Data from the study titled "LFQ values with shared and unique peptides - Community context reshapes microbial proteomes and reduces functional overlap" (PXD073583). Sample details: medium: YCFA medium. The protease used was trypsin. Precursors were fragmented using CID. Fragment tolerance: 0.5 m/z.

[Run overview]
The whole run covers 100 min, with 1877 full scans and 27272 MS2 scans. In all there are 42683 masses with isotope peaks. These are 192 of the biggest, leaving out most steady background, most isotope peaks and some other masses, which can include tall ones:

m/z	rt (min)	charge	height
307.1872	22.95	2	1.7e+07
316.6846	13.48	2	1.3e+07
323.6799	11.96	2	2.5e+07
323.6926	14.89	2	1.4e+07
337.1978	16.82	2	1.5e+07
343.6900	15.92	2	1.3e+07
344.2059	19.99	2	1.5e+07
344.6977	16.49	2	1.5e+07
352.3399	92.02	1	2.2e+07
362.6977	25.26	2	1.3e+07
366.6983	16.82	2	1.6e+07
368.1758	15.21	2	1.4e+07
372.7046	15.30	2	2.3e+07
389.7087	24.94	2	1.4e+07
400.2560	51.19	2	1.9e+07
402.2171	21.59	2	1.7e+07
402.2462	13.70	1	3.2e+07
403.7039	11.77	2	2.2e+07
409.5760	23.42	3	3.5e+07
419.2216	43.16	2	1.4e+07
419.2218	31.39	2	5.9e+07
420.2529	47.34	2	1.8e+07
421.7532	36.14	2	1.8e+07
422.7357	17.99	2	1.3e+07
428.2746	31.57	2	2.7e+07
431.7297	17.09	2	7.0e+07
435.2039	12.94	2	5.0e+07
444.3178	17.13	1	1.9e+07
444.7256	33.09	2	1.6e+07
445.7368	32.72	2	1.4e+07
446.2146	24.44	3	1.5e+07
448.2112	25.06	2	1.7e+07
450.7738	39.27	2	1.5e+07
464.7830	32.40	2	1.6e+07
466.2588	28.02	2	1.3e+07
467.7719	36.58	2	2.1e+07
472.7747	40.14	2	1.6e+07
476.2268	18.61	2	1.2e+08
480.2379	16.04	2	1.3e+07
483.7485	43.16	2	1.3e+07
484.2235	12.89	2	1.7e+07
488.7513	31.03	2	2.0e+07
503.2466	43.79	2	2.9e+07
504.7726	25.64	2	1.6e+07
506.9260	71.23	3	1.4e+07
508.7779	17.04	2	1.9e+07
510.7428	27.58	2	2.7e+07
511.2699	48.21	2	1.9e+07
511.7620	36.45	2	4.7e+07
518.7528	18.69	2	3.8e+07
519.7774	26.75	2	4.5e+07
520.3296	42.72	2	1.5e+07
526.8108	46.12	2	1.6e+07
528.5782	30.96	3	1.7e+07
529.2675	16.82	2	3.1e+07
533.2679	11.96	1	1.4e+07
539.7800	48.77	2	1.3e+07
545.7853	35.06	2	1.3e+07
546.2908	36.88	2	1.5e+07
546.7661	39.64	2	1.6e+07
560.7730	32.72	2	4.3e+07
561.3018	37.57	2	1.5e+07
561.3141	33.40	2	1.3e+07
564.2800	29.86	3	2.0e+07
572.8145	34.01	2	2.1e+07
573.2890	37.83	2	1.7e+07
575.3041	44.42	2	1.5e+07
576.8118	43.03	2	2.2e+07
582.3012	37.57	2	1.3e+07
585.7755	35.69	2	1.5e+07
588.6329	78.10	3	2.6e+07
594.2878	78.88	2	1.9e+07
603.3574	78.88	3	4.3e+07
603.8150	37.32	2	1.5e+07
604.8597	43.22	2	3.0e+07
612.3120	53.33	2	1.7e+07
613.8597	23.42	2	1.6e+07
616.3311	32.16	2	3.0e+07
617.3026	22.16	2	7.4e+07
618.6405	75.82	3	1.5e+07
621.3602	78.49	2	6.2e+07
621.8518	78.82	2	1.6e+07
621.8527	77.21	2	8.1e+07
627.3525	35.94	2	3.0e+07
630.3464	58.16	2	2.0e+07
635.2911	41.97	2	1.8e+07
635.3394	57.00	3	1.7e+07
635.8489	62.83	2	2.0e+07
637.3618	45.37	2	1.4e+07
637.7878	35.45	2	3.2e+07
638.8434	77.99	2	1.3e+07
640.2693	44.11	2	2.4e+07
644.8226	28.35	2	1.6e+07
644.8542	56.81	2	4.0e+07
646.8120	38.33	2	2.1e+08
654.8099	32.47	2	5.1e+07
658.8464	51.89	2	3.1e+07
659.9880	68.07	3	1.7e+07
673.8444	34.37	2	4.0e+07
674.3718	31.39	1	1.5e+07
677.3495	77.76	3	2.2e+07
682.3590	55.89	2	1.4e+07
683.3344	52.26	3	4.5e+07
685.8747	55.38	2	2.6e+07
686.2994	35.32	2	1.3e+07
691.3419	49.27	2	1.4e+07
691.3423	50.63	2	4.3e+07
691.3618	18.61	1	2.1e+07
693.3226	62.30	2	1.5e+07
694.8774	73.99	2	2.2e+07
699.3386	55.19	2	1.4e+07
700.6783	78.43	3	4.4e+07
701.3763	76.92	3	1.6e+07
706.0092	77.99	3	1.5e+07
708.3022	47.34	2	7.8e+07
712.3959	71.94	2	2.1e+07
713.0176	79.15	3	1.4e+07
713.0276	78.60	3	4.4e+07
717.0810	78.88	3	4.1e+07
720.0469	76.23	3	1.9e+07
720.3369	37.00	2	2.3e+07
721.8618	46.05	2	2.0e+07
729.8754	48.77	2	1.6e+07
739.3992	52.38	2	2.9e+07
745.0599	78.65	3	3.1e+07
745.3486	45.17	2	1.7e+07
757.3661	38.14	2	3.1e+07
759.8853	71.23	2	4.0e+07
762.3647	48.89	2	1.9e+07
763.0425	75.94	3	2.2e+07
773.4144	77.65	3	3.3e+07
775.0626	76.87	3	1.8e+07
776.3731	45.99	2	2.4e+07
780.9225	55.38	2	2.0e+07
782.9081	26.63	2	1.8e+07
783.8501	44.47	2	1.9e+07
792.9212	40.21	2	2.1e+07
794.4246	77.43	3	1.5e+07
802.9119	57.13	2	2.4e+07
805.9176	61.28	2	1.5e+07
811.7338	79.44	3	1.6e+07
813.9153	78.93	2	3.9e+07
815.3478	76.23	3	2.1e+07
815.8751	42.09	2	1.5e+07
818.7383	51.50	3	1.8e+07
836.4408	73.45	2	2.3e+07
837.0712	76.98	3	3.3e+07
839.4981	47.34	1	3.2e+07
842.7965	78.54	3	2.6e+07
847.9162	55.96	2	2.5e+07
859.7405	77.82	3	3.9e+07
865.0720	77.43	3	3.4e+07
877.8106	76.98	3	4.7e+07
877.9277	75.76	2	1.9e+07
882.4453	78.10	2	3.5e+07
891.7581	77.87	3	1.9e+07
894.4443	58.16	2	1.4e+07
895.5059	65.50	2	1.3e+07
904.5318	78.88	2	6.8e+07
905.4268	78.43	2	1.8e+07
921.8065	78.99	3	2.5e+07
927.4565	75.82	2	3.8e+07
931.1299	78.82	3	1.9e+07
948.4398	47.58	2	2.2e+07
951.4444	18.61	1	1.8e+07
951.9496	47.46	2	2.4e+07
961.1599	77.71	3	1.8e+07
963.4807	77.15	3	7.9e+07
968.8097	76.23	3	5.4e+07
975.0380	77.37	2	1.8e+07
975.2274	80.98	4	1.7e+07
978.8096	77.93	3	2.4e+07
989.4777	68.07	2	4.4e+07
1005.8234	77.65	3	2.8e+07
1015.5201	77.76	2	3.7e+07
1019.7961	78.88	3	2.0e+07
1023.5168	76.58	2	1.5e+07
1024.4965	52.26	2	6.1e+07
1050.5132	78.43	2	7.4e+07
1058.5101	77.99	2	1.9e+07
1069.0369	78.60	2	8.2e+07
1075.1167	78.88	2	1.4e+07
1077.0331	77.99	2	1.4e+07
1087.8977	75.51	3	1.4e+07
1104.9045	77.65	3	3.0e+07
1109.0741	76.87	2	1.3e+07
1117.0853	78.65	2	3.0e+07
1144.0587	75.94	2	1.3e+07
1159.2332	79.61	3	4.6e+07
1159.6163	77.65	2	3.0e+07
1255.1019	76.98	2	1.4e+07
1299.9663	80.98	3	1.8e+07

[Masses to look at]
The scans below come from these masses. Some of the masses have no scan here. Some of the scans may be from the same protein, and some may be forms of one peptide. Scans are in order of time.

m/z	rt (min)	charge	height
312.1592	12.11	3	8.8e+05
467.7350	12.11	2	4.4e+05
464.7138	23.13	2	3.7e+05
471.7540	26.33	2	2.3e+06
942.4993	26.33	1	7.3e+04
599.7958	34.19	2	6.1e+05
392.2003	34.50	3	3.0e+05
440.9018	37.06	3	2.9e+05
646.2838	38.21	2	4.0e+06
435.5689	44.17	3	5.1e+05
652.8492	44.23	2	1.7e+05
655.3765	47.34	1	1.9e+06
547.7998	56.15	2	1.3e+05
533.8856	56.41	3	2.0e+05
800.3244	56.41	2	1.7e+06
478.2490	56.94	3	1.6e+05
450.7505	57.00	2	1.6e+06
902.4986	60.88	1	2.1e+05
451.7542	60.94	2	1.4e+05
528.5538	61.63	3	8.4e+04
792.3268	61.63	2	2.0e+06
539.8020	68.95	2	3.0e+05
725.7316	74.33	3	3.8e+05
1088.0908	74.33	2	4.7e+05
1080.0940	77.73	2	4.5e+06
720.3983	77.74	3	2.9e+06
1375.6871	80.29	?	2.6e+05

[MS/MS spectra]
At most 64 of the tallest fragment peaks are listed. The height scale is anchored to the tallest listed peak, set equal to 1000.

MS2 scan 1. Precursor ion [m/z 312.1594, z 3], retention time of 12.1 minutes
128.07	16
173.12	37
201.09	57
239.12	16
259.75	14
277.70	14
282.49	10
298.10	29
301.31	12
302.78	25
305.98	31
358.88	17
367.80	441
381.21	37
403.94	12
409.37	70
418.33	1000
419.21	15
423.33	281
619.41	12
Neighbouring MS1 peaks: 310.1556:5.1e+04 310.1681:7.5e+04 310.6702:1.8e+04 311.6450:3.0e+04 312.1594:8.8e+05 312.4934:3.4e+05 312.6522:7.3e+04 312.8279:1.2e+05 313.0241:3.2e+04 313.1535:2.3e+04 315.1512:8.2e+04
Best candidate: VTDTHYAK
Confidence in the match: firm, 99%
Labelled peaks: 173.12 (a2); 298.10 (b3-H2O); 367.80 (y6++); 381.21 (y3); 409.37 (y7-H2O++); 418.33 (y7++)

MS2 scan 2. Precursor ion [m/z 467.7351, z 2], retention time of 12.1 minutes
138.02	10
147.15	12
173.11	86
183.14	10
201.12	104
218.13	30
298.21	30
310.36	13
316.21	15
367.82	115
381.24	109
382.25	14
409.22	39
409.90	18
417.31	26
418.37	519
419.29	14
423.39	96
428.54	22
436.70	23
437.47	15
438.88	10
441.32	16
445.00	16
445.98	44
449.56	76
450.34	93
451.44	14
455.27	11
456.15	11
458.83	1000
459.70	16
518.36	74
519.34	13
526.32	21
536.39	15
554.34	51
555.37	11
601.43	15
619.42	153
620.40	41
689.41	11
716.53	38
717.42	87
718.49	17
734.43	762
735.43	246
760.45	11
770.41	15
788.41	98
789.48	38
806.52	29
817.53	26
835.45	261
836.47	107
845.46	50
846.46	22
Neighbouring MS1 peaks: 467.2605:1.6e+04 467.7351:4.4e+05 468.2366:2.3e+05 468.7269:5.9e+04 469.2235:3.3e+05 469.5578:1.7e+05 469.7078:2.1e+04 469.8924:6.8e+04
The same neutral mass as scan 1, at another charge and at about the same time. The peaks in common include scan 1's y3, y6++ and y7++.
Best candidate: VTDTHYAK
Confidence in the match: firm, 99%
Labelled peaks: 173.11 (a2); 201.12 (b2); 218.13 (y2); 298.21 (b3-H2O); 367.82 (y6++); 381.24 (y3); 382.25 (y3 isotope); 409.22 (y7-H2O++); 417.31 (b4); 418.37 (y7++); 458.83 (parent-H2O++); 518.36 (y4); 519.34 (y4 isotope); 526.32 (a5); 554.34 (b5); 555.37 (b5 isotope); 619.42 (y5); 620.40 (y5 isotope); 716.53 (y6-H2O); 717.42 (b6); 718.49 (b6 isotope); 734.43 (y6); 735.43 (y6 isotope); 788.41 (b7); 789.48 (b7 isotope); 817.53 (y7-H2O); 835.45 (y7); 836.47 (y7 isotope)

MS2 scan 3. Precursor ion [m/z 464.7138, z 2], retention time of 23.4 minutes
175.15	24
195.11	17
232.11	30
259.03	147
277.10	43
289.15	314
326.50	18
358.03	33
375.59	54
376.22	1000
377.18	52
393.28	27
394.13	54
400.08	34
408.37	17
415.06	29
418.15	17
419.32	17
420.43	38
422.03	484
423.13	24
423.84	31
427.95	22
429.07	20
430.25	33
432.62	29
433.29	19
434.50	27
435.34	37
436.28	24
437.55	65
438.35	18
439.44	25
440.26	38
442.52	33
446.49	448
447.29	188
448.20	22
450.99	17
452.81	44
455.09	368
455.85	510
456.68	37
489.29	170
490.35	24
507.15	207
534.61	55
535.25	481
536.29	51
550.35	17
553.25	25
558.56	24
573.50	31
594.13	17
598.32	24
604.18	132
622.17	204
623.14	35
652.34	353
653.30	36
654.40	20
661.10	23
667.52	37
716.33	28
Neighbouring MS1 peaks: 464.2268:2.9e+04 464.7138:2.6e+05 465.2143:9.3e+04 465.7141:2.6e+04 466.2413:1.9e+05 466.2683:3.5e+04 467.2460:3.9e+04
Best candidate: EM[Oxidation]YLSGGR
Confidence in the match: firm, 99%
Labelled peaks: 175.15 (y1); 232.11 (y2); 259.03 (b2-H2O); 277.10 (b2); 289.15 (y3); 376.22 (y4); 377.18 (y4 isotope); 440.26 (b3); 455.85 (parent-H2O++); 489.29 (y5); 490.35 (y5 isotope); 535.25 (b4-H2O); 536.29 (b4-H2O isotope); 553.25 (b4); 622.17 (b5-H2O); 623.14 (b5-H2O isotope); 652.34 (y6); 653.30 (y6 isotope)

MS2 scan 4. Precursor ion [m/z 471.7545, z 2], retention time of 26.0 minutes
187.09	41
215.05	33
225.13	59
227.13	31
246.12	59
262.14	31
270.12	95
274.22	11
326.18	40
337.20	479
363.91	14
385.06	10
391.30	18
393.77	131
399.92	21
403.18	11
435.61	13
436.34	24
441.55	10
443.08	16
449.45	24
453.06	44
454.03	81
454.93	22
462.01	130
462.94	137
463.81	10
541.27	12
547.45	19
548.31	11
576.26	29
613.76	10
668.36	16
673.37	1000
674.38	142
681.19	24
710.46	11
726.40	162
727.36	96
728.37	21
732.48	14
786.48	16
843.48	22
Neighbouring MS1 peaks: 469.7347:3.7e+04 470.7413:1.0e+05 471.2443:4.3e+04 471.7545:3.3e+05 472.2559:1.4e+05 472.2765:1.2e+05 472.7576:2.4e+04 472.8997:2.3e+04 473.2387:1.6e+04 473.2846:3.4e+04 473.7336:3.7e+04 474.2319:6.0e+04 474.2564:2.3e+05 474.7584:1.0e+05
Best candidate: VGIPNAESR
Confidence in the match: firm, 99%
Labelled peaks: 262.14 (y2); 270.12 (b3); 337.20 (y6++); 393.77 (y7++); 462.01 (y4); 462.94 (parent-H2O++); 576.26 (y5); 673.37 (y6); 674.38 (y6 isotope); 681.19 (b7); 843.48 (y8)

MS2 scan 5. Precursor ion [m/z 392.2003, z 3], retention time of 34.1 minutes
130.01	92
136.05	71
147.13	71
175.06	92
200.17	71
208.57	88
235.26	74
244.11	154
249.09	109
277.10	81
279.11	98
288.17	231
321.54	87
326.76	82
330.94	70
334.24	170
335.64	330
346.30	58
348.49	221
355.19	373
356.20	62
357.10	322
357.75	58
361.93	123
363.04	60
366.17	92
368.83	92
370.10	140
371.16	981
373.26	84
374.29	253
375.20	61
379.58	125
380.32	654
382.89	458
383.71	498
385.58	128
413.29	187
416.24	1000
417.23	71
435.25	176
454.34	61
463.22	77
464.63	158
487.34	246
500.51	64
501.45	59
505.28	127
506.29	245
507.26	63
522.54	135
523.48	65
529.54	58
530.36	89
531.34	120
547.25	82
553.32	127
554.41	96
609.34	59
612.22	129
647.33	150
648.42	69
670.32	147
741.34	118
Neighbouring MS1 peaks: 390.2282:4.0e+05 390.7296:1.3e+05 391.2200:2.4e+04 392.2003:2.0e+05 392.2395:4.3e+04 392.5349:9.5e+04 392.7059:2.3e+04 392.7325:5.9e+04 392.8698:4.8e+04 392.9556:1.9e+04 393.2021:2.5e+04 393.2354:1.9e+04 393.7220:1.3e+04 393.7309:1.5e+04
Best candidate: EKEDWAQIR
Confidence in the match: good, 95%
Labelled peaks: 175.06 (y1); 244.11 (y4++); 288.17 (y2); 335.64 (b5-H2O++); 370.10 (b3-NH3); 371.16 (b6-H2O++); 380.32 (b6++); 416.24 (y3); 417.23 (y3 isotope); 487.34 (y4)

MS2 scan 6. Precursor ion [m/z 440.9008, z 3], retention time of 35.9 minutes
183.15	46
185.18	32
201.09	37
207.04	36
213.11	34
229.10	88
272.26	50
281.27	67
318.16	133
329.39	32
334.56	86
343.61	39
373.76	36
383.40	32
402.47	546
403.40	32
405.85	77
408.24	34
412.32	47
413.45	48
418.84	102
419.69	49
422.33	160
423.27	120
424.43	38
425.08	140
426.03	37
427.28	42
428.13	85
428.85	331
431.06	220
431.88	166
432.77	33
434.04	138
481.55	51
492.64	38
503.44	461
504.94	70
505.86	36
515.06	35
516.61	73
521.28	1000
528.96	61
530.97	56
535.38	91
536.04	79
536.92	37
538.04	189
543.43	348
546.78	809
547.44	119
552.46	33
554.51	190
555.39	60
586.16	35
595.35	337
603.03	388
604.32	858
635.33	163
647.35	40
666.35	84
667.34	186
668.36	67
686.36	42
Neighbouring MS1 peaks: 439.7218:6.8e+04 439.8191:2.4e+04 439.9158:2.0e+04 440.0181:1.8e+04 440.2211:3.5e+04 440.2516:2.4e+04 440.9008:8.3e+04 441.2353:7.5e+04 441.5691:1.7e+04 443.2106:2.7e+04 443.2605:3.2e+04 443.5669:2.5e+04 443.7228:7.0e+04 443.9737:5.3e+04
Best candidate: IDSLKEPPM[Oxidation]FK
Confidence in the match: firm, 99%
Labelled peaks: 201.09 (a2); 229.10 (b2); 318.16 (y5++); 334.56 (b6-H2O++); 503.44 (y8++); 538.04 (y4); 546.78 (y9++); 604.32 (y10++); 635.33 (y5); 686.36 (b6)

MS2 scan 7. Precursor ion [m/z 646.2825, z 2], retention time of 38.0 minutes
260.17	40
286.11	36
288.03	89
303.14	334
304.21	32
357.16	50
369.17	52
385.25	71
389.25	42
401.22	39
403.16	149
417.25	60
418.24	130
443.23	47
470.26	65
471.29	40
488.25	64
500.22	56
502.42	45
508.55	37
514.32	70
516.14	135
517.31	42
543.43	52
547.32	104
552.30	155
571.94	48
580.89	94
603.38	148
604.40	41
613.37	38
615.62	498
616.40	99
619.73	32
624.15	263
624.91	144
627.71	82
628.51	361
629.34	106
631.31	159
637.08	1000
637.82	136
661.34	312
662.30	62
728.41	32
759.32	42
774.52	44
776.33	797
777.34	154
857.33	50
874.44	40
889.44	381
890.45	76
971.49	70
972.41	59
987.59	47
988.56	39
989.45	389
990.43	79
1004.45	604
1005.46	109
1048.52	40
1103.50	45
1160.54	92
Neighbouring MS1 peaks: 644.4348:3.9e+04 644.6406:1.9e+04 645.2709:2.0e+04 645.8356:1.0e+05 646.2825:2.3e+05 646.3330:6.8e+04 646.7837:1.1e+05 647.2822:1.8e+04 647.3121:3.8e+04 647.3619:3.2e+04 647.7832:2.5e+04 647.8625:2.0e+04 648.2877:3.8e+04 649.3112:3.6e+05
Best candidate: MGVDLDNEDQR
Confidence in the match: firm, 99%
Labelled peaks: 260.17 (a3); 286.11 (y2-NH3); 288.03 (b3); 303.14 (y2); 385.25 (b4-H2O); 401.22 (y3-NH3); 403.16 (b4); 418.24 (y3); 488.25 (a5); 516.14 (b5); 517.31 (b5 isotope); 547.32 (y4); 552.30 (y9++); 580.89 (y10++); 613.37 (b6-H2O); 631.31 (b6); 637.08 (parent-H2O++); 661.34 (y5); 662.30 (y5 isotope); 728.41 (b7-NH3); 759.32 (y6-NH3); 776.33 (y6); 777.34 (y6 isotope); 857.33 (b8-NH3); 874.44 (b8); 889.44 (y7); 890.45 (y7 isotope); 971.49 (b9-H2O); 989.45 (b9); 990.43 (b9 isotope); 1004.45 (y8); 1005.46 (y8 isotope); 1103.50 (y9); 1160.54 (y10)

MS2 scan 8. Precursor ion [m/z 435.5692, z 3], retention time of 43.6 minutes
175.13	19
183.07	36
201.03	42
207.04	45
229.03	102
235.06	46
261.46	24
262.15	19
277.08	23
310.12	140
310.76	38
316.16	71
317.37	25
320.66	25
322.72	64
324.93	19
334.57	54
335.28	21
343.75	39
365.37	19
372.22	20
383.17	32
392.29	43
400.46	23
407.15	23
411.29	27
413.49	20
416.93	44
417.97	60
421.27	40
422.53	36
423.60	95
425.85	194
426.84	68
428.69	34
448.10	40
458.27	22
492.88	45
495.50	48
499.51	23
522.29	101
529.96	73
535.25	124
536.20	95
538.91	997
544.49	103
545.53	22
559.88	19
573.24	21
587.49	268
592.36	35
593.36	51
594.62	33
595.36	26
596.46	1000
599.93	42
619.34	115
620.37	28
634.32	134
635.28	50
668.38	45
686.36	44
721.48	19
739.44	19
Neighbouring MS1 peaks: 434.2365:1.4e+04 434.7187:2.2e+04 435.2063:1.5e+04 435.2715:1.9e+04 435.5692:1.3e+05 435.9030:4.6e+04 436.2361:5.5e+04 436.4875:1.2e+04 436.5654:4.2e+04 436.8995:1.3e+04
Compared with scan 6, the neutral mass is about 15.99 Da lighter. Recurring here: scan 6's b2 and b6. Moved by the same mass, divided by the ion's charge: scan 6's y4 to 522.29, y5 to 619.34, y5++ to 310.12, y9++ to 538.91, y10++ to 596.46.
Best candidate: IDSLKEPPMFK
Confidence in the match: firm, 99%
Labelled peaks: 229.03 (b2); 310.12 (y5++); 316.16 (b3); 522.29 (y4); 538.91 (y9++); 587.49 (y10-H2O++); 596.46 (y10++); 619.34 (y5); 620.37 (y5 isotope); 686.36 (b6)

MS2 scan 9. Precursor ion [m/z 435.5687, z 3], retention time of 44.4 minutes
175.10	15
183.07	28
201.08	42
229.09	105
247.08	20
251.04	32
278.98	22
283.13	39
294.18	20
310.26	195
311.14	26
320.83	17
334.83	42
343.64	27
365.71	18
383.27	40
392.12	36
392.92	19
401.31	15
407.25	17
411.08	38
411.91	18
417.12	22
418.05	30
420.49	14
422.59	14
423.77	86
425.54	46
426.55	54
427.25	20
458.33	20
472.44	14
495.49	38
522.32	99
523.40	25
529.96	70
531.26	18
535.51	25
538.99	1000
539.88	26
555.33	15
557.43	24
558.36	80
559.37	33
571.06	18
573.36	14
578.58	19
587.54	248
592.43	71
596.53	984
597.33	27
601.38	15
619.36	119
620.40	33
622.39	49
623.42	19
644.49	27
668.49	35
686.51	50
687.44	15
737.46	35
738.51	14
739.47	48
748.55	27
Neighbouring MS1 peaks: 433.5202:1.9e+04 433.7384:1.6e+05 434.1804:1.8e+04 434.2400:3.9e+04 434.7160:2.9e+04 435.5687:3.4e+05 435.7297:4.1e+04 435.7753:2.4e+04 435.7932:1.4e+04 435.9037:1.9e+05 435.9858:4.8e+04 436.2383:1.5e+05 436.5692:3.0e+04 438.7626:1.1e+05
Same precursor as scan 8. Shared peaks include that scan's b2, b6, y4, y5, y5++, y9++ and y10++.
Best candidate: IDSLKEPPMFK
Confidence in the match: firm, 99%
Labelled peaks: 201.08 (a2); 229.09 (b2); 294.18 (y2); 310.26 (y5++); 495.49 (y8++); 522.32 (y4); 523.40 (y4 isotope); 538.99 (y9++); 557.43 (b5); 587.54 (y10-H2O++); 596.53 (y10++); 619.36 (y5); 620.40 (y5 isotope); 686.51 (b6); 687.44 (b6 isotope); 748.55 (y6)

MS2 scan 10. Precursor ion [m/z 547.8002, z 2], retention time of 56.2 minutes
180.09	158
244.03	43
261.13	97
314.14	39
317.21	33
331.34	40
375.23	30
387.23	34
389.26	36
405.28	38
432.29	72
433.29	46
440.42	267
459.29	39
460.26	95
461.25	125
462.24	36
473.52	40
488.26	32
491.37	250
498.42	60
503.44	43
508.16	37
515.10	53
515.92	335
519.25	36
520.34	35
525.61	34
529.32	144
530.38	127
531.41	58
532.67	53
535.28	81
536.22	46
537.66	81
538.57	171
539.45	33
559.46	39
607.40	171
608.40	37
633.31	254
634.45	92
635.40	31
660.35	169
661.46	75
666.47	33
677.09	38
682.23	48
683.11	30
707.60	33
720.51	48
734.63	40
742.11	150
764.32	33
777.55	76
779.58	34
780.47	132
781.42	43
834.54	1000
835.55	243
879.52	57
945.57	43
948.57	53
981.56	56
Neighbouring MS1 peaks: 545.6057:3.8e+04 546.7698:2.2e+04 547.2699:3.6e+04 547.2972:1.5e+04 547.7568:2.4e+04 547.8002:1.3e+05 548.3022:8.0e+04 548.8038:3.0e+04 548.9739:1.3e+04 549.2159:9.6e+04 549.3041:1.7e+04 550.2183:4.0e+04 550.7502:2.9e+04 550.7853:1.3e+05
Best candidate: LM[Oxidation]GGLFEALK
Confidence in the match: firm, 99%
Labelled peaks: 261.13 (b2); 331.34 (y3); 375.23 (b4); 389.26 (y7++); 460.26 (y4); 488.26 (b5); 491.37 (y9++); 607.40 (y5); 608.40 (y5 isotope); 635.40 (b6); 720.51 (y6); 764.32 (b7); 777.55 (y7); 834.54 (y8); 948.57 (b9); 981.56 (y9)

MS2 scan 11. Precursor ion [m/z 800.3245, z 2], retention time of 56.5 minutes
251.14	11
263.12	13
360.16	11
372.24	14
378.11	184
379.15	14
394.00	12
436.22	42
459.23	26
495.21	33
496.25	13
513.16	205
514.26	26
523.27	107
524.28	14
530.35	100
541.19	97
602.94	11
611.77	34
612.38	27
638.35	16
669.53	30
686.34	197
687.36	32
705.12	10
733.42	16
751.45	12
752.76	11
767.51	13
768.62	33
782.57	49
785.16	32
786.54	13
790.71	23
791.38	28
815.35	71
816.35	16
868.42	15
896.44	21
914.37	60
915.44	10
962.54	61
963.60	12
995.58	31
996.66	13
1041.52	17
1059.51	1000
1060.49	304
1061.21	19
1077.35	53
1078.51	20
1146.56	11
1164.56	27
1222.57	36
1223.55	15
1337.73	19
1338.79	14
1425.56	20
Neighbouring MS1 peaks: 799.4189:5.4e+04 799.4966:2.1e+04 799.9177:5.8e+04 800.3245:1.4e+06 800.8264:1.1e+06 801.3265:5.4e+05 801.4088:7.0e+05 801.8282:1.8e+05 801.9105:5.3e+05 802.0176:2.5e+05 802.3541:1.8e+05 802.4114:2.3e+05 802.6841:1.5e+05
Best candidate: FDDYPFEYSGGM[Oxidation]R
Confidence in the match: firm, 99%
Labelled peaks: 378.11 (b3); 436.22 (y4); 513.16 (a4); 523.27 (y5); 524.28 (y5 isotope); 530.35 (y9++); 541.19 (b4); 611.77 (y10++); 669.53 (y11++); 686.34 (y6); 687.36 (y6 isotope); 791.38 (parent-H2O++); 815.35 (y7); 816.35 (y7 isotope); 896.44 (b7-H2O); 914.37 (b7); 915.44 (b7 isotope); 962.54 (y8); 963.60 (y8 isotope); 1059.51 (y9); 1060.49 (y9 isotope); 1077.35 (b8); 1078.51 (b8 isotope); 1164.56 (b9); 1222.57 (y10); 1223.55 (y10 isotope); 1425.56 (b12)

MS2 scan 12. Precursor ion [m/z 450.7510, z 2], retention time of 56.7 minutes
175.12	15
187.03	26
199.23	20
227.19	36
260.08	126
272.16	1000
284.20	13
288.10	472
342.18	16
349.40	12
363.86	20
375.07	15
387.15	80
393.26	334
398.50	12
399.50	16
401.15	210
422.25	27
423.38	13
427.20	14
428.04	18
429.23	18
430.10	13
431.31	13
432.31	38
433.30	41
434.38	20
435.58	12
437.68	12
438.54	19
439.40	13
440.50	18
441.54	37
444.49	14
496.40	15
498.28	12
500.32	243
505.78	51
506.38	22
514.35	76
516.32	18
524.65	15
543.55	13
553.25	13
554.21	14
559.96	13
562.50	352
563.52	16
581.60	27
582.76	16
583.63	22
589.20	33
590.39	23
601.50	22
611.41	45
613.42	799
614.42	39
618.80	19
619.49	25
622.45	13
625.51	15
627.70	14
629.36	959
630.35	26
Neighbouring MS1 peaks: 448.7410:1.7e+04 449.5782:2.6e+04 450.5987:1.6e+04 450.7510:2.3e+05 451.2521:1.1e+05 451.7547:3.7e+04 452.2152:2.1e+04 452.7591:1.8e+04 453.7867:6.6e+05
Best candidate: TWLLDPR
Confidence in the match: firm, 98%
Labelled peaks: 260.08 (a2); 272.16 (y2); 288.10 (b2); 387.15 (y3); 401.15 (b3); 500.32 (y4); 514.35 (b4); 611.41 (b5-H2O); 613.42 (y5); 614.42 (y5 isotope); 629.36 (b5); 630.35 (b5 isotope)

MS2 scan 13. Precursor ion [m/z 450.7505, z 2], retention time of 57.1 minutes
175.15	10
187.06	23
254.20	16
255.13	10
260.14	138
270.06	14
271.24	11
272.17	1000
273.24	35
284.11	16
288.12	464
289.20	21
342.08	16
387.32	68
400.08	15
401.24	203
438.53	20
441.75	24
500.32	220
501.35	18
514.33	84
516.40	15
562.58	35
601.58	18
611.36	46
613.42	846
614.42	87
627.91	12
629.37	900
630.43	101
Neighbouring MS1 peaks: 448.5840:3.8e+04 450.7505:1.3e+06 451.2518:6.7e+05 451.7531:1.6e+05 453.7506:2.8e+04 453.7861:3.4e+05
The same precursor as scan 12 and at about the same time. The peaks in common include scan 12's b2, b3, b4, b5, y2, y3, y4 and y5.
Best candidate: TWLLDPR
Confidence in the match: firm, 99%
Labelled peaks: 175.15 (y1); 260.14 (a2); 272.17 (y2); 288.12 (b2); 387.32 (y3); 401.24 (b3); 441.75 (parent-H2O++); 500.32 (y4); 501.35 (y4 isotope); 514.33 (b4); 611.36 (b5-H2O); 613.42 (y5); 614.42 (y5 isotope); 629.37 (b5); 630.43 (b5 isotope)

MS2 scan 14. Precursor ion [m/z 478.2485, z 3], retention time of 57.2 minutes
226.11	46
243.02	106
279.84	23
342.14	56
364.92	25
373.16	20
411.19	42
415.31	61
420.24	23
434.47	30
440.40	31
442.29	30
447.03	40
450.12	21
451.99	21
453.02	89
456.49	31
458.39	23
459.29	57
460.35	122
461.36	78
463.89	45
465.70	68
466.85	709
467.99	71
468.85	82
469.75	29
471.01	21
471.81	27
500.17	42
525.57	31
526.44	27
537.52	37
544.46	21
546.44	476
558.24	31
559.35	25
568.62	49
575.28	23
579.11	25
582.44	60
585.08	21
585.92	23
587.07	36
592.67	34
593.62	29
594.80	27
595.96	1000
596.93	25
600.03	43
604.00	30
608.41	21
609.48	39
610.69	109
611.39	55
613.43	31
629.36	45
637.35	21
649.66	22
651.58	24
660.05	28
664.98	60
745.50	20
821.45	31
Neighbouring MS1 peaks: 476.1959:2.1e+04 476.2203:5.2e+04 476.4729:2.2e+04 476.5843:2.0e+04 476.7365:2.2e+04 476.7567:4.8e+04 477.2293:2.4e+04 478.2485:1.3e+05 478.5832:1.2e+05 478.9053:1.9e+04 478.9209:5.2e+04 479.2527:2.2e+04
Best candidate: NQVFDTVAFHVR
Confidence in the match: firm, 99%
Labelled peaks: 243.02 (b2); 342.14 (b3); 411.19 (y3); 546.44 (y9++); 558.24 (y4); 595.96 (y10++); 629.36 (y5)

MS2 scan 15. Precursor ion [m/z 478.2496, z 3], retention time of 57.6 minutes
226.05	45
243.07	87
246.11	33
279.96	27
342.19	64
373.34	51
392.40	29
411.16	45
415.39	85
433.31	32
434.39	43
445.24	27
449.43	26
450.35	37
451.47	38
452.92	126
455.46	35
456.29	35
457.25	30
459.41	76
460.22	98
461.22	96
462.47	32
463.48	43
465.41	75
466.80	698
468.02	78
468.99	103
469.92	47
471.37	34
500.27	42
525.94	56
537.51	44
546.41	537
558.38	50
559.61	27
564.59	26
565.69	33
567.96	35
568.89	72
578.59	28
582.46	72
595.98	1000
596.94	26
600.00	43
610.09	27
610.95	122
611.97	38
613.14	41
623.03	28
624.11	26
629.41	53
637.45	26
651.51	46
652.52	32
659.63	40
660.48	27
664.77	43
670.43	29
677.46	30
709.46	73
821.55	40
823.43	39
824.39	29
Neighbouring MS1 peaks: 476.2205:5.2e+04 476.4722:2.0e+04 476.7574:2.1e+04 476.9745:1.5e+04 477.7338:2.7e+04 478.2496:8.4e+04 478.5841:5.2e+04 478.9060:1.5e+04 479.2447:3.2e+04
Same precursor as scan 14 and at about the same time. Shared peaks include scan 14's b2, b3, y3, y4, y5, y9++ and y10++.
Best candidate: NQVFDTVAFHVR
Confidence in the match: firm, 99%
Labelled peaks: 226.05 (b2-NH3); 243.07 (b2); 342.19 (b3); 411.16 (y3); 415.39 (y7++); 546.41 (y9++); 558.38 (y4); 595.98 (y10++); 629.41 (y5)

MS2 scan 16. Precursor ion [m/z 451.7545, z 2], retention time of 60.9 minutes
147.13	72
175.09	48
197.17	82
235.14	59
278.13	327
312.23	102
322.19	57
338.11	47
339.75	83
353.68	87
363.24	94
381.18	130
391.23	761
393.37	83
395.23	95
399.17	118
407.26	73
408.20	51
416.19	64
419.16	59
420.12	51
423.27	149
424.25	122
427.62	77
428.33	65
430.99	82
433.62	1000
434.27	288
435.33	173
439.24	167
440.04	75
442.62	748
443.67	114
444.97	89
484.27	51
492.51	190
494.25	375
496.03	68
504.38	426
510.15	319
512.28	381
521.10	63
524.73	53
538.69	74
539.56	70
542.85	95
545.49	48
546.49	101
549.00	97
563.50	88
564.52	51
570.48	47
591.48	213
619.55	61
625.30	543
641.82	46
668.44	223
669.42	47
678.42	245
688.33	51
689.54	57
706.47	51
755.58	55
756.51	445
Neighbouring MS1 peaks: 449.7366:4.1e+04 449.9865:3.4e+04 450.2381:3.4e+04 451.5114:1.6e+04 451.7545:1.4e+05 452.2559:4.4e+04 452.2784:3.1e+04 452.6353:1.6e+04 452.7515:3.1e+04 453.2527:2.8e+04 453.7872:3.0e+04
Best candidate: [Gln->pyro-Glu]-QISSIIMK
Confidence in the match: firm, 99%
Labelled peaks: 147.13 (y1); 197.17 (a2); 278.13 (y2); 312.23 (b3); 339.75 (y6++); 381.18 (b4-H2O); 391.23 (y3); 399.17 (b4); 442.62 (parent-H2O++); 484.27 (a5); 494.25 (b5-H2O); 504.38 (y4); 512.28 (b5); 591.48 (y5); 625.30 (b6); 678.42 (y6); 756.51 (b7)

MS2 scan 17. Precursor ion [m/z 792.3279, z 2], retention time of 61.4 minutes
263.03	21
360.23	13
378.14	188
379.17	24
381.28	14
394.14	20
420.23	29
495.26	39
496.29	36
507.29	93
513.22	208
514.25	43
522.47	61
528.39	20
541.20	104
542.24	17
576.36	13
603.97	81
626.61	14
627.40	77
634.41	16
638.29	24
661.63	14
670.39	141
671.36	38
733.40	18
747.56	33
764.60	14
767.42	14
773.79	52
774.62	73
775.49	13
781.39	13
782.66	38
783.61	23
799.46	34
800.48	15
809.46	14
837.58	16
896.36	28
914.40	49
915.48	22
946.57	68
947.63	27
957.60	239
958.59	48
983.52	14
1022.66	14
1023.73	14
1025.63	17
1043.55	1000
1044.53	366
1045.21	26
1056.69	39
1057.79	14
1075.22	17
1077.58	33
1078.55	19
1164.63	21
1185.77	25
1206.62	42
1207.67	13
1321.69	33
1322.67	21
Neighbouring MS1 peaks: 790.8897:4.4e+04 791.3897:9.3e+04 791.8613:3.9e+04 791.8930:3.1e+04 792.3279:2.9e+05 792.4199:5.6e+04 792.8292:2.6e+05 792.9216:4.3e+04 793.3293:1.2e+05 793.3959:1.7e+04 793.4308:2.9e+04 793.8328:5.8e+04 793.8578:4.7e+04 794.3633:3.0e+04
Against scan 11, this peptide measures about 15.99 Da lighter. Shared peaks include scan 11's b3, b4, b7, b8 and b9. Moved by the same mass: scan 11's y4 to 420.23, y5 to 507.29, y6 to 670.39, y7 to 799.46, y8 to 946.57.
Best candidate: FDDYPFEYSGGMR
Confidence in the match: firm, 99%
Labelled peaks: 378.14 (b3); 379.17 (b3 isotope); 420.23 (y4); 507.29 (y5); 513.22 (a4 or y9-H2O++); 522.47 (y9++); 541.20 (b4); 542.24 (b4 isotope); 603.97 (y10++); 638.29 (b5); 670.39 (y6); 671.36 (y6 isotope); 767.42 (b6-H2O); 799.46 (y7); 800.48 (y7 isotope); 896.36 (b7-H2O); 914.40 (b7); 915.48 (b7 isotope); 946.57 (y8); 947.63 (y8 isotope); 1043.55 (y9); 1044.53 (y9 isotope); 1077.58 (b8); 1078.55 (b8 isotope); 1164.63 (b9); 1206.62 (y10); 1207.67 (y10 isotope); 1321.69 (y11); 1322.67 (y11 isotope)

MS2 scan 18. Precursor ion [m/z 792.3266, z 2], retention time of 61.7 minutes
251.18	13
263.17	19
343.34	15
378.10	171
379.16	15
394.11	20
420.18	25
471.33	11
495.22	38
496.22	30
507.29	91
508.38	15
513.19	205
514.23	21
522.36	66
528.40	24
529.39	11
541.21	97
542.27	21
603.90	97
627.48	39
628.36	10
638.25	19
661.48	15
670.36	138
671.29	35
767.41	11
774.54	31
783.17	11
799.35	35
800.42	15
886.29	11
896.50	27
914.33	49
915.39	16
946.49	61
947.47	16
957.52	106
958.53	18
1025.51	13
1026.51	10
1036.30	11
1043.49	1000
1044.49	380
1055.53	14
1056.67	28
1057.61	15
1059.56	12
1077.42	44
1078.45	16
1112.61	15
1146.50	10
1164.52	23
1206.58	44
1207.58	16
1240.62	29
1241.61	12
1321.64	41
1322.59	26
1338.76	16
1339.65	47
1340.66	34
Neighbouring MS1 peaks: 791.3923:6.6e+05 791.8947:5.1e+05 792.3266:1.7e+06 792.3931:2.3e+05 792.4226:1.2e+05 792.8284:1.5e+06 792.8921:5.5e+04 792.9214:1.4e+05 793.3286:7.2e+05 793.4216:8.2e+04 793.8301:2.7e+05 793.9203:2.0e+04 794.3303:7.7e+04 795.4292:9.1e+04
The same precursor as scan 17 and at about the same time. The peaks in common include that scan's y6, y7, y8, y9, y9++, y10, y10++ and y11.
Best candidate: FDDYPFEYSGGMR
Confidence in the match: firm, 99%
Labelled peaks: 378.10 (b3); 379.16 (b3 isotope); 420.18 (y4); 507.29 (y5); 508.38 (y5 isotope); 513.19 (a4); 522.36 (y9++); 541.21 (b4); 542.27 (b4 isotope); 603.90 (y10++); 670.36 (y6); 671.29 (y6 isotope); 799.35 (y7); 800.42 (y7 isotope); 896.50 (b7-H2O); 914.33 (b7); 915.39 (b7 isotope); 946.49 (y8); 947.47 (y8 isotope); 1043.49 (y9); 1044.49 (y9 isotope); 1077.42 (b8); 1078.45 (b8 isotope); 1164.52 (b9); 1206.58 (y10); 1207.58 (y10 isotope); 1321.64 (y11); 1322.59 (y11 isotope)

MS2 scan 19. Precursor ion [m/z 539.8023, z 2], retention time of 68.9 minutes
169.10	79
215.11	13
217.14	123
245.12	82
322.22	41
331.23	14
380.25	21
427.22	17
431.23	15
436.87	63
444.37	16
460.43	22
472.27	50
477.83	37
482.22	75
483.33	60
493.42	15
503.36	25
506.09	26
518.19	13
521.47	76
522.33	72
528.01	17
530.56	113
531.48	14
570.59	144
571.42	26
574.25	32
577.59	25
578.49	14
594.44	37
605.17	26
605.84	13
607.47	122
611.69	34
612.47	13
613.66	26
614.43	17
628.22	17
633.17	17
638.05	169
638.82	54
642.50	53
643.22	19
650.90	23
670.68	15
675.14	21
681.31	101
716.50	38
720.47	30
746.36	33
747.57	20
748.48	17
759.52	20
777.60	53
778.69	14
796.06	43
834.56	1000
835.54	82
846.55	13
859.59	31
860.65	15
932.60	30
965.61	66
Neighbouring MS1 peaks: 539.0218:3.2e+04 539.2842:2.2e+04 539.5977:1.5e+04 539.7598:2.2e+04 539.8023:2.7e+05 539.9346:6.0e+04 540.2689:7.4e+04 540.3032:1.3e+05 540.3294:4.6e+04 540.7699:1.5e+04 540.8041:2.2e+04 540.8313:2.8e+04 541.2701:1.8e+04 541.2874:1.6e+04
Compared with scan 10, the neutral mass is about 16.00 Da lighter. Recurring here: scan 10's y4, y5, y7 and y8. Moved by the same mass: that scan's b2 to 245.12, b5 to 472.27, b9 to 932.60, y9 to 965.61.
Best candidate: LMGGLFEALK
Confidence in the match: firm, 99%
Labelled peaks: 217.14 (a2); 245.12 (b2); 460.43 (y4); 472.27 (b5); 530.56 (parent-H2O++); 607.47 (y5); 759.52 (y7-H2O); 777.60 (y7); 778.69 (y7 isotope); 834.56 (y8); 835.54 (y8 isotope); 932.60 (b9); 965.61 (y9)

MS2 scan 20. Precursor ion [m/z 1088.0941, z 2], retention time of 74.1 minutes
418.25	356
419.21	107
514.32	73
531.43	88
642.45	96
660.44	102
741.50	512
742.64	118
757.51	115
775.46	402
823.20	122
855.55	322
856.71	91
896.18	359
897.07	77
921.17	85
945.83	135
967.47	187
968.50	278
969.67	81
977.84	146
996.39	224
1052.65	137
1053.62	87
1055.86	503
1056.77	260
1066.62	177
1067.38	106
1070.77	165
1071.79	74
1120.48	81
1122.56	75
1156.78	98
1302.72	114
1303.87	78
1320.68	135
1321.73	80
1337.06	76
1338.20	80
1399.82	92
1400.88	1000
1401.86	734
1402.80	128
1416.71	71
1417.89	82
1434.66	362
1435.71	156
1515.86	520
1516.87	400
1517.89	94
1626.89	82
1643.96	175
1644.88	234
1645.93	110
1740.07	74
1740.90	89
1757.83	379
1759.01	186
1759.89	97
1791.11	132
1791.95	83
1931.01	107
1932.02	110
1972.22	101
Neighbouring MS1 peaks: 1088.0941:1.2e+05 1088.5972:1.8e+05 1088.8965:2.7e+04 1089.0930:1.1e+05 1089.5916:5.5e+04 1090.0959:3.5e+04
Best candidate: IATVFQDPM[Oxidation]TSLNPIITIGK
Confidence in the match: firm, 99%
Labelled peaks: 418.25 (y4); 419.21 (y4 isotope); 531.43 (y5); 642.45 (b6-H2O); 660.44 (b6); 741.50 (y7); 742.64 (y7 isotope); 757.51 (b7-H2O); 775.46 (b7); 855.55 (y8); 856.71 (y8 isotope); 896.18 (y16++); 945.83 (y17++); 968.50 (y9); 969.67 (y9 isotope); 996.39 (y18++); 1055.86 (y10); 1056.77 (y10 isotope); 1120.48 (b10); 1156.78 (y11); 1302.72 (b12-H2O); 1320.68 (b12); 1321.73 (b12 isotope); 1400.88 (y13); 1401.86 (y13 isotope); 1416.71 (b13-H2O); 1434.66 (b13); 1435.71 (b13 isotope); 1515.86 (y14); 1516.87 (y14 isotope); 1626.89 (b15-H2O or y15-NH3); 1643.96 (y15); 1644.88 (b15); 1645.93 (b15 isotope); 1740.07 (b16-H2O); 1740.90 (b16-NH3); 1757.83 (b16); 1759.01 (b16 isotope); 1791.11 (y16); 1791.95 (y16 isotope); 1972.22 (b18)

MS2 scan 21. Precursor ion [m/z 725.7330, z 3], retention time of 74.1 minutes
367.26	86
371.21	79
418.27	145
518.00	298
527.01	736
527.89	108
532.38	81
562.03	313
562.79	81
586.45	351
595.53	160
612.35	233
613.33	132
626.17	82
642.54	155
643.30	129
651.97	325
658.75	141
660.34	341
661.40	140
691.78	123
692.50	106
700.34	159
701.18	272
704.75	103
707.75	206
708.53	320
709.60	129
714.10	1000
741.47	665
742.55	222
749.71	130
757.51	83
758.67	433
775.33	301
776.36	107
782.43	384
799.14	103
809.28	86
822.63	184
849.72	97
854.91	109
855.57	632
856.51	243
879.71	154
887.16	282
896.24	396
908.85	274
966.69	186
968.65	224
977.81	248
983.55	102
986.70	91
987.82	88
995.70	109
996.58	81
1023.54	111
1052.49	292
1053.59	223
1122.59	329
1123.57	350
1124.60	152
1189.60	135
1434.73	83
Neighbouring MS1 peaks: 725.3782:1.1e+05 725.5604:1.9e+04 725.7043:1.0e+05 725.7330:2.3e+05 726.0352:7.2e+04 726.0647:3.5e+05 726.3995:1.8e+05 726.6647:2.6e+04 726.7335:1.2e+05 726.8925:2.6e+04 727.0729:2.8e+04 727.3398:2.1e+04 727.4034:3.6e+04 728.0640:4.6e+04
Same neutral mass as scan 20, at another charge and at about the same time. Recurring here: that scan's b6, b7, b13, y4, y7, y8, y9 and y16++.
Best candidate: IATVFQDPM[Oxidation]TSLNPIITIGK
Confidence in the match: good, 90%
Labelled peaks: 367.26 (b4-H2O); 371.21 (y7++); 418.27 (y4); 532.38 (b5); 651.97 (b12-H2O++); 660.34 (b6); 661.40 (b6 isotope); 701.18 (y13++); 741.47 (y7); 742.55 (y7 isotope); 758.67 (y14++); 775.33 (b7); 776.36 (b7 isotope); 822.63 (y15++); 855.57 (y8); 856.51 (y8 isotope); 879.71 (b16++); 896.24 (y16++); 968.65 (y9); 986.70 (b18++); 1434.73 (b13)

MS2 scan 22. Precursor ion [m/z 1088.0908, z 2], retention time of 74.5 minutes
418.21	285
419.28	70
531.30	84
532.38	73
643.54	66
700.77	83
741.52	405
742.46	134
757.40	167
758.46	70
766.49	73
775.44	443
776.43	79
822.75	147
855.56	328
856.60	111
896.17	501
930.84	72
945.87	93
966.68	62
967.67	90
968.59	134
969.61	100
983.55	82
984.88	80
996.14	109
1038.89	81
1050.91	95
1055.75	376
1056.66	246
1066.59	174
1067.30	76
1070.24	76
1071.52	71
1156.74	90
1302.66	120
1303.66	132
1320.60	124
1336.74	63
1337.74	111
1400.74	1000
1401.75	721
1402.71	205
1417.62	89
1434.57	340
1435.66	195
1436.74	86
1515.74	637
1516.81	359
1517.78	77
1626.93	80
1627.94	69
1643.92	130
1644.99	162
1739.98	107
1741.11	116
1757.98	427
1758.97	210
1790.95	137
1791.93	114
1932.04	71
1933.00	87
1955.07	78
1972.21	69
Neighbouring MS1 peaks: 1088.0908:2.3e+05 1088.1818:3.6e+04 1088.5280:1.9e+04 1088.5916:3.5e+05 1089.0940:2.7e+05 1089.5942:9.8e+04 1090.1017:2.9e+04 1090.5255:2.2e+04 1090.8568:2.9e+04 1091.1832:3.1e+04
Same precursor as scan 20 and at about the same time. Shared peaks include that scan's y11, y13, y14, y15, y16, y16++, y17++ and y18++.
Best candidate: IATVFQDPM[Oxidation]TSLNPIITIGK
Confidence in the match: firm, 99%
Labelled peaks: 418.21 (y4); 419.28 (y4 isotope); 531.30 (y5); 700.77 (y13++); 741.52 (y7); 742.46 (y7 isotope); 757.40 (b7-H2O); 775.44 (b7); 776.43 (b7 isotope); 822.75 (y15++); 855.56 (y8); 856.60 (y8 isotope); 896.17 (y16++); 945.87 (y17++); 968.59 (y9); 969.61 (y9 isotope); 996.14 (y18++); 1055.75 (y10); 1056.66 (y10 isotope); 1156.74 (y11); 1302.66 (b12-H2O); 1303.66 (y12 or b12-NH3); 1320.60 (b12); 1400.74 (y13); 1401.75 (y13 isotope); 1417.62 (b13-NH3); 1434.57 (b13); 1435.66 (b13 isotope); 1515.74 (y14); 1516.81 (y14 isotope); 1643.92 (y15); 1644.99 (b15); 1739.98 (b16-H2O); 1741.11 (b16-H2O isotope); 1757.98 (b16); 1758.97 (b16 isotope); 1790.95 (y16); 1791.93 (y16 isotope); 1955.07 (b18-NH3); 1972.21 (b18)

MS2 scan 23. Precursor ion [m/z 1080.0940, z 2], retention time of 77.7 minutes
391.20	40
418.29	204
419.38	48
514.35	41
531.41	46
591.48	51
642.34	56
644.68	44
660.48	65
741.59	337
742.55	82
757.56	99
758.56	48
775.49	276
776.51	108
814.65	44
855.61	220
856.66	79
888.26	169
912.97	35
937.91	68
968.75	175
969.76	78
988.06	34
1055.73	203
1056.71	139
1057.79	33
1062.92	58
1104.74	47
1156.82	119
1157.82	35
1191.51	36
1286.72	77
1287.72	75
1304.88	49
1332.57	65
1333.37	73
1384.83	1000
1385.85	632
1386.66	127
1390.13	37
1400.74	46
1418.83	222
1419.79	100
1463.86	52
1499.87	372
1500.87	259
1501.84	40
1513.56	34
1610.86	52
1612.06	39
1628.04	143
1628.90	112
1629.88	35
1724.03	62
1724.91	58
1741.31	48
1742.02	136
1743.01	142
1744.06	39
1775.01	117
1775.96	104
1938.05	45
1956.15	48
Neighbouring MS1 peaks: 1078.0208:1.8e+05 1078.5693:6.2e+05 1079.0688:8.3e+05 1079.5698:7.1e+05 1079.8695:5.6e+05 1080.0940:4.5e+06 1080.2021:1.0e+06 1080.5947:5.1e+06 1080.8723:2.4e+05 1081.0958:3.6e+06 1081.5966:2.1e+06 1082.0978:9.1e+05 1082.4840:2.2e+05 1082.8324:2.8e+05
Against scan 22, this peptide measures about 15.99 Da lighter. Shared peaks include scan 22's b7, y4, y5, y7, y8, y9, y10 and y11. Moved by the same mass: scan 22's b12 to 1304.88, b13 to 1418.83, b16 to 1742.02, b18 to 1956.15, y13 to 1384.83.
Best candidate: IATVFQDPMTSLNPIITIGK
Confidence in the match: firm, 99%
Labelled peaks: 418.29 (y4); 419.38 (y4 isotope); 514.35 (b5-H2O); 531.41 (y5); 642.34 (b6-H2O); 660.48 (b6); 741.59 (y7); 742.55 (y7 isotope); 757.56 (b7-H2O); 775.49 (b7); 776.51 (b7 isotope); 814.65 (y15++); 855.61 (y8); 856.66 (y8 isotope); 888.26 (y16++); 968.75 (y9); 969.76 (y9 isotope); 988.06 (y18++); 1055.73 (y10); 1056.71 (y10 isotope); 1104.74 (b10); 1156.82 (y11); 1157.82 (y11 isotope); 1191.51 (b11); 1286.72 (b12-H2O); 1304.88 (b12); 1384.83 (y13); 1385.85 (y13 isotope); 1400.74 (b13-H2O); 1418.83 (b13); 1419.79 (b13 isotope); 1499.87 (y14); 1500.87 (y14 isotope); 1628.04 (y15); 1724.03 (b16-H2O); 1742.02 (b16); 1743.01 (b16 isotope); 1775.01 (y16); 1775.96 (y16 isotope); 1938.05 (b18-H2O); 1956.15 (b18)

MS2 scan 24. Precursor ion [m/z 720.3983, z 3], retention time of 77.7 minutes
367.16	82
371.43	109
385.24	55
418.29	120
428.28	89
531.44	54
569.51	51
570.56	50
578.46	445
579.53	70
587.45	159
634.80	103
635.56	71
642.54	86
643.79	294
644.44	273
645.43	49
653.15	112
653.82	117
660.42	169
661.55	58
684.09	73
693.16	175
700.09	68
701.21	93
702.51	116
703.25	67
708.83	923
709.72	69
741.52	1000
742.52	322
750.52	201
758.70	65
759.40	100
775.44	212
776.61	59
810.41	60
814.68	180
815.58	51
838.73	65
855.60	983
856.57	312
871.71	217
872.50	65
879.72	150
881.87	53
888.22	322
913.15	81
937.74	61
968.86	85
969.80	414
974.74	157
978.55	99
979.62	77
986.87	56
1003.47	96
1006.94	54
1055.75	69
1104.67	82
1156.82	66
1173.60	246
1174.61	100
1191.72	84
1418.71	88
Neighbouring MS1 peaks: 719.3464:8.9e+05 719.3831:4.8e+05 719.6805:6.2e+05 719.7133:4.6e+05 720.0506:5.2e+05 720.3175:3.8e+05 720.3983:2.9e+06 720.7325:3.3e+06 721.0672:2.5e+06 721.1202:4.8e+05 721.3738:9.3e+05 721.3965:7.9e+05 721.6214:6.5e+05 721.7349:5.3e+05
The same neutral mass as scan 23, at another charge and at about the same time. Shared peaks include scan 23's y4, y5, y7, y8, y10, y11, y15++ and y16++.
Best candidate: IATVFQDPMTSLNPIITIGK
Confidence in the match: firm, 99%
Labelled peaks: 371.43 (y7++); 385.24 (b4); 418.29 (y4); 428.28 (y8++); 531.44 (y5); 587.45 (b11-H2O++); 644.44 (y6); 645.43 (y6 isotope); 653.15 (b12++); 660.42 (b6); 661.55 (b6 isotope); 684.09 (y13-H2O++); 693.16 (y13++); 741.52 (y7); 742.52 (y7 isotope); 750.52 (y14++); 758.70 (b14++); 775.44 (b7); 776.61 (b7 isotope); 814.68 (y15++); 855.60 (y8); 856.57 (y8 isotope); 871.71 (b16++); 872.50 (b8); 888.22 (y16++); 913.15 (b17-H2O++); 937.74 (y17++); 969.80 (b18-H2O++); 978.55 (b18++); 1003.47 (b9); 1055.75 (y10); 1104.67 (b10); 1156.82 (y11); 1173.60 (b11-H2O); 1174.61 (b11-H2O isotope); 1191.72 (b11); 1418.71 (b13)

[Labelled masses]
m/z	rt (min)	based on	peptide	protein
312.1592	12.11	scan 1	VTDTHYAK	Oligopeptide transport system ATP-binding protein (A0A1M5QFY1)
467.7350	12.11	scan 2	VTDTHYAK	Oligopeptide transport system ATP-binding protein (A0A1M5QFY1)
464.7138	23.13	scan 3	EM[Oxidation]YLSGGR	Oligopeptide transport system ATP-binding protein (A0A1M5QFY1)
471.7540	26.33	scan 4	VGIPNAESR	Oligopeptide transport system ATP-binding protein (A0A1M5QFY1)
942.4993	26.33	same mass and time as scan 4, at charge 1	VGIPNAESR	Oligopeptide transport system ATP-binding protein (A0A1M5QFY1)
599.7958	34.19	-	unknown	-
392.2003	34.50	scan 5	EKEDWAQIR	Oligopeptide transport system ATP-binding protein (A0A1M5QFY1)
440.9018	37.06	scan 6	IDSLKEPPM[Oxidation]FK	Oligopeptide transport system ATP-binding protein (A0A1M5QFY1)
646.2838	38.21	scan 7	MGVDLDNEDQR	Oligopeptide transport system ATP-binding protein (A0A1M5QFY1)
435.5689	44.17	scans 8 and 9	IDSLKEPPMFK	Oligopeptide transport system ATP-binding protein (A0A1M5QFY1)
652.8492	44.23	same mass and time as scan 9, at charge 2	IDSLKEPPMFK	Oligopeptide transport system ATP-binding protein (A0A1M5QFY1)
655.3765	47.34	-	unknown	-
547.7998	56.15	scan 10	LM[Oxidation]GGLFEALK	Oligopeptide transport system ATP-binding protein (A0A1M5QFY1)
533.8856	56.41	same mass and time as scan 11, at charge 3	FDDYPFEYSGGM[Oxidation]R	Oligopeptide transport system ATP-binding protein (A0A1M5QFY1)
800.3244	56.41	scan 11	FDDYPFEYSGGM[Oxidation]R	Oligopeptide transport system ATP-binding protein (A0A1M5QFY1)
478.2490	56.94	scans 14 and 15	NQVFDTVAFHVR	Oligopeptide transport system ATP-binding protein (A0A1M5QFY1)
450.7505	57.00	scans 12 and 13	TWLLDPR	Oligopeptide transport system ATP-binding protein (A0A1M5QFY1)
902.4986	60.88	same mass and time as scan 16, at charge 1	[Gln->pyro-Glu]-QISSIIMK	Oligopeptide transport system ATP-binding protein (A0A1M5QFY1)
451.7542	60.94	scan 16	[Gln->pyro-Glu]-QISSIIMK	Oligopeptide transport system ATP-binding protein (A0A1M5QFY1)
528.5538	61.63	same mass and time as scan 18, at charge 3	FDDYPFEYSGGMR	Oligopeptide transport system ATP-binding protein (A0A1M5QFY1)
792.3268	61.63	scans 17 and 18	FDDYPFEYSGGMR	Oligopeptide transport system ATP-binding protein (A0A1M5QFY1)
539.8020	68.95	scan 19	LMGGLFEALK	Oligopeptide transport system ATP-binding protein (A0A1M5QFY1)
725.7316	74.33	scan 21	IATVFQDPM[Oxidation]TSLNPIITIGK	Oligopeptide transport system ATP-binding protein (A0A1M5QFY1)
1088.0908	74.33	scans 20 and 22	IATVFQDPM[Oxidation]TSLNPIITIGK	Oligopeptide transport system ATP-binding protein (A0A1M5QFY1)
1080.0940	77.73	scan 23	IATVFQDPMTSLNPIITIGK	Oligopeptide transport system ATP-binding protein (A0A1M5QFY1)
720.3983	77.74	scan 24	IATVFQDPMTSLNPIITIGK	Oligopeptide transport system ATP-binding protein (A0A1M5QFY1)
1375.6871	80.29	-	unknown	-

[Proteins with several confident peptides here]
- Scans 1, 2, 3, 4, 5, 6, 7, 8, 9, 10, 11, 12, 13, 14, 15, 16, 17, 18, 19, 20, 21, 22, 23 and 24: 12 peptides of Oligopeptide transport system ATP-binding protein (SAMN02745229_00300, A0A1M5QFY1, Butyrivibrio fibrisolvens). These scans cover residues 244-251, 260-269, 274-296, 318-326, 330-357, 377-398 and 535-560 of its 583 residues.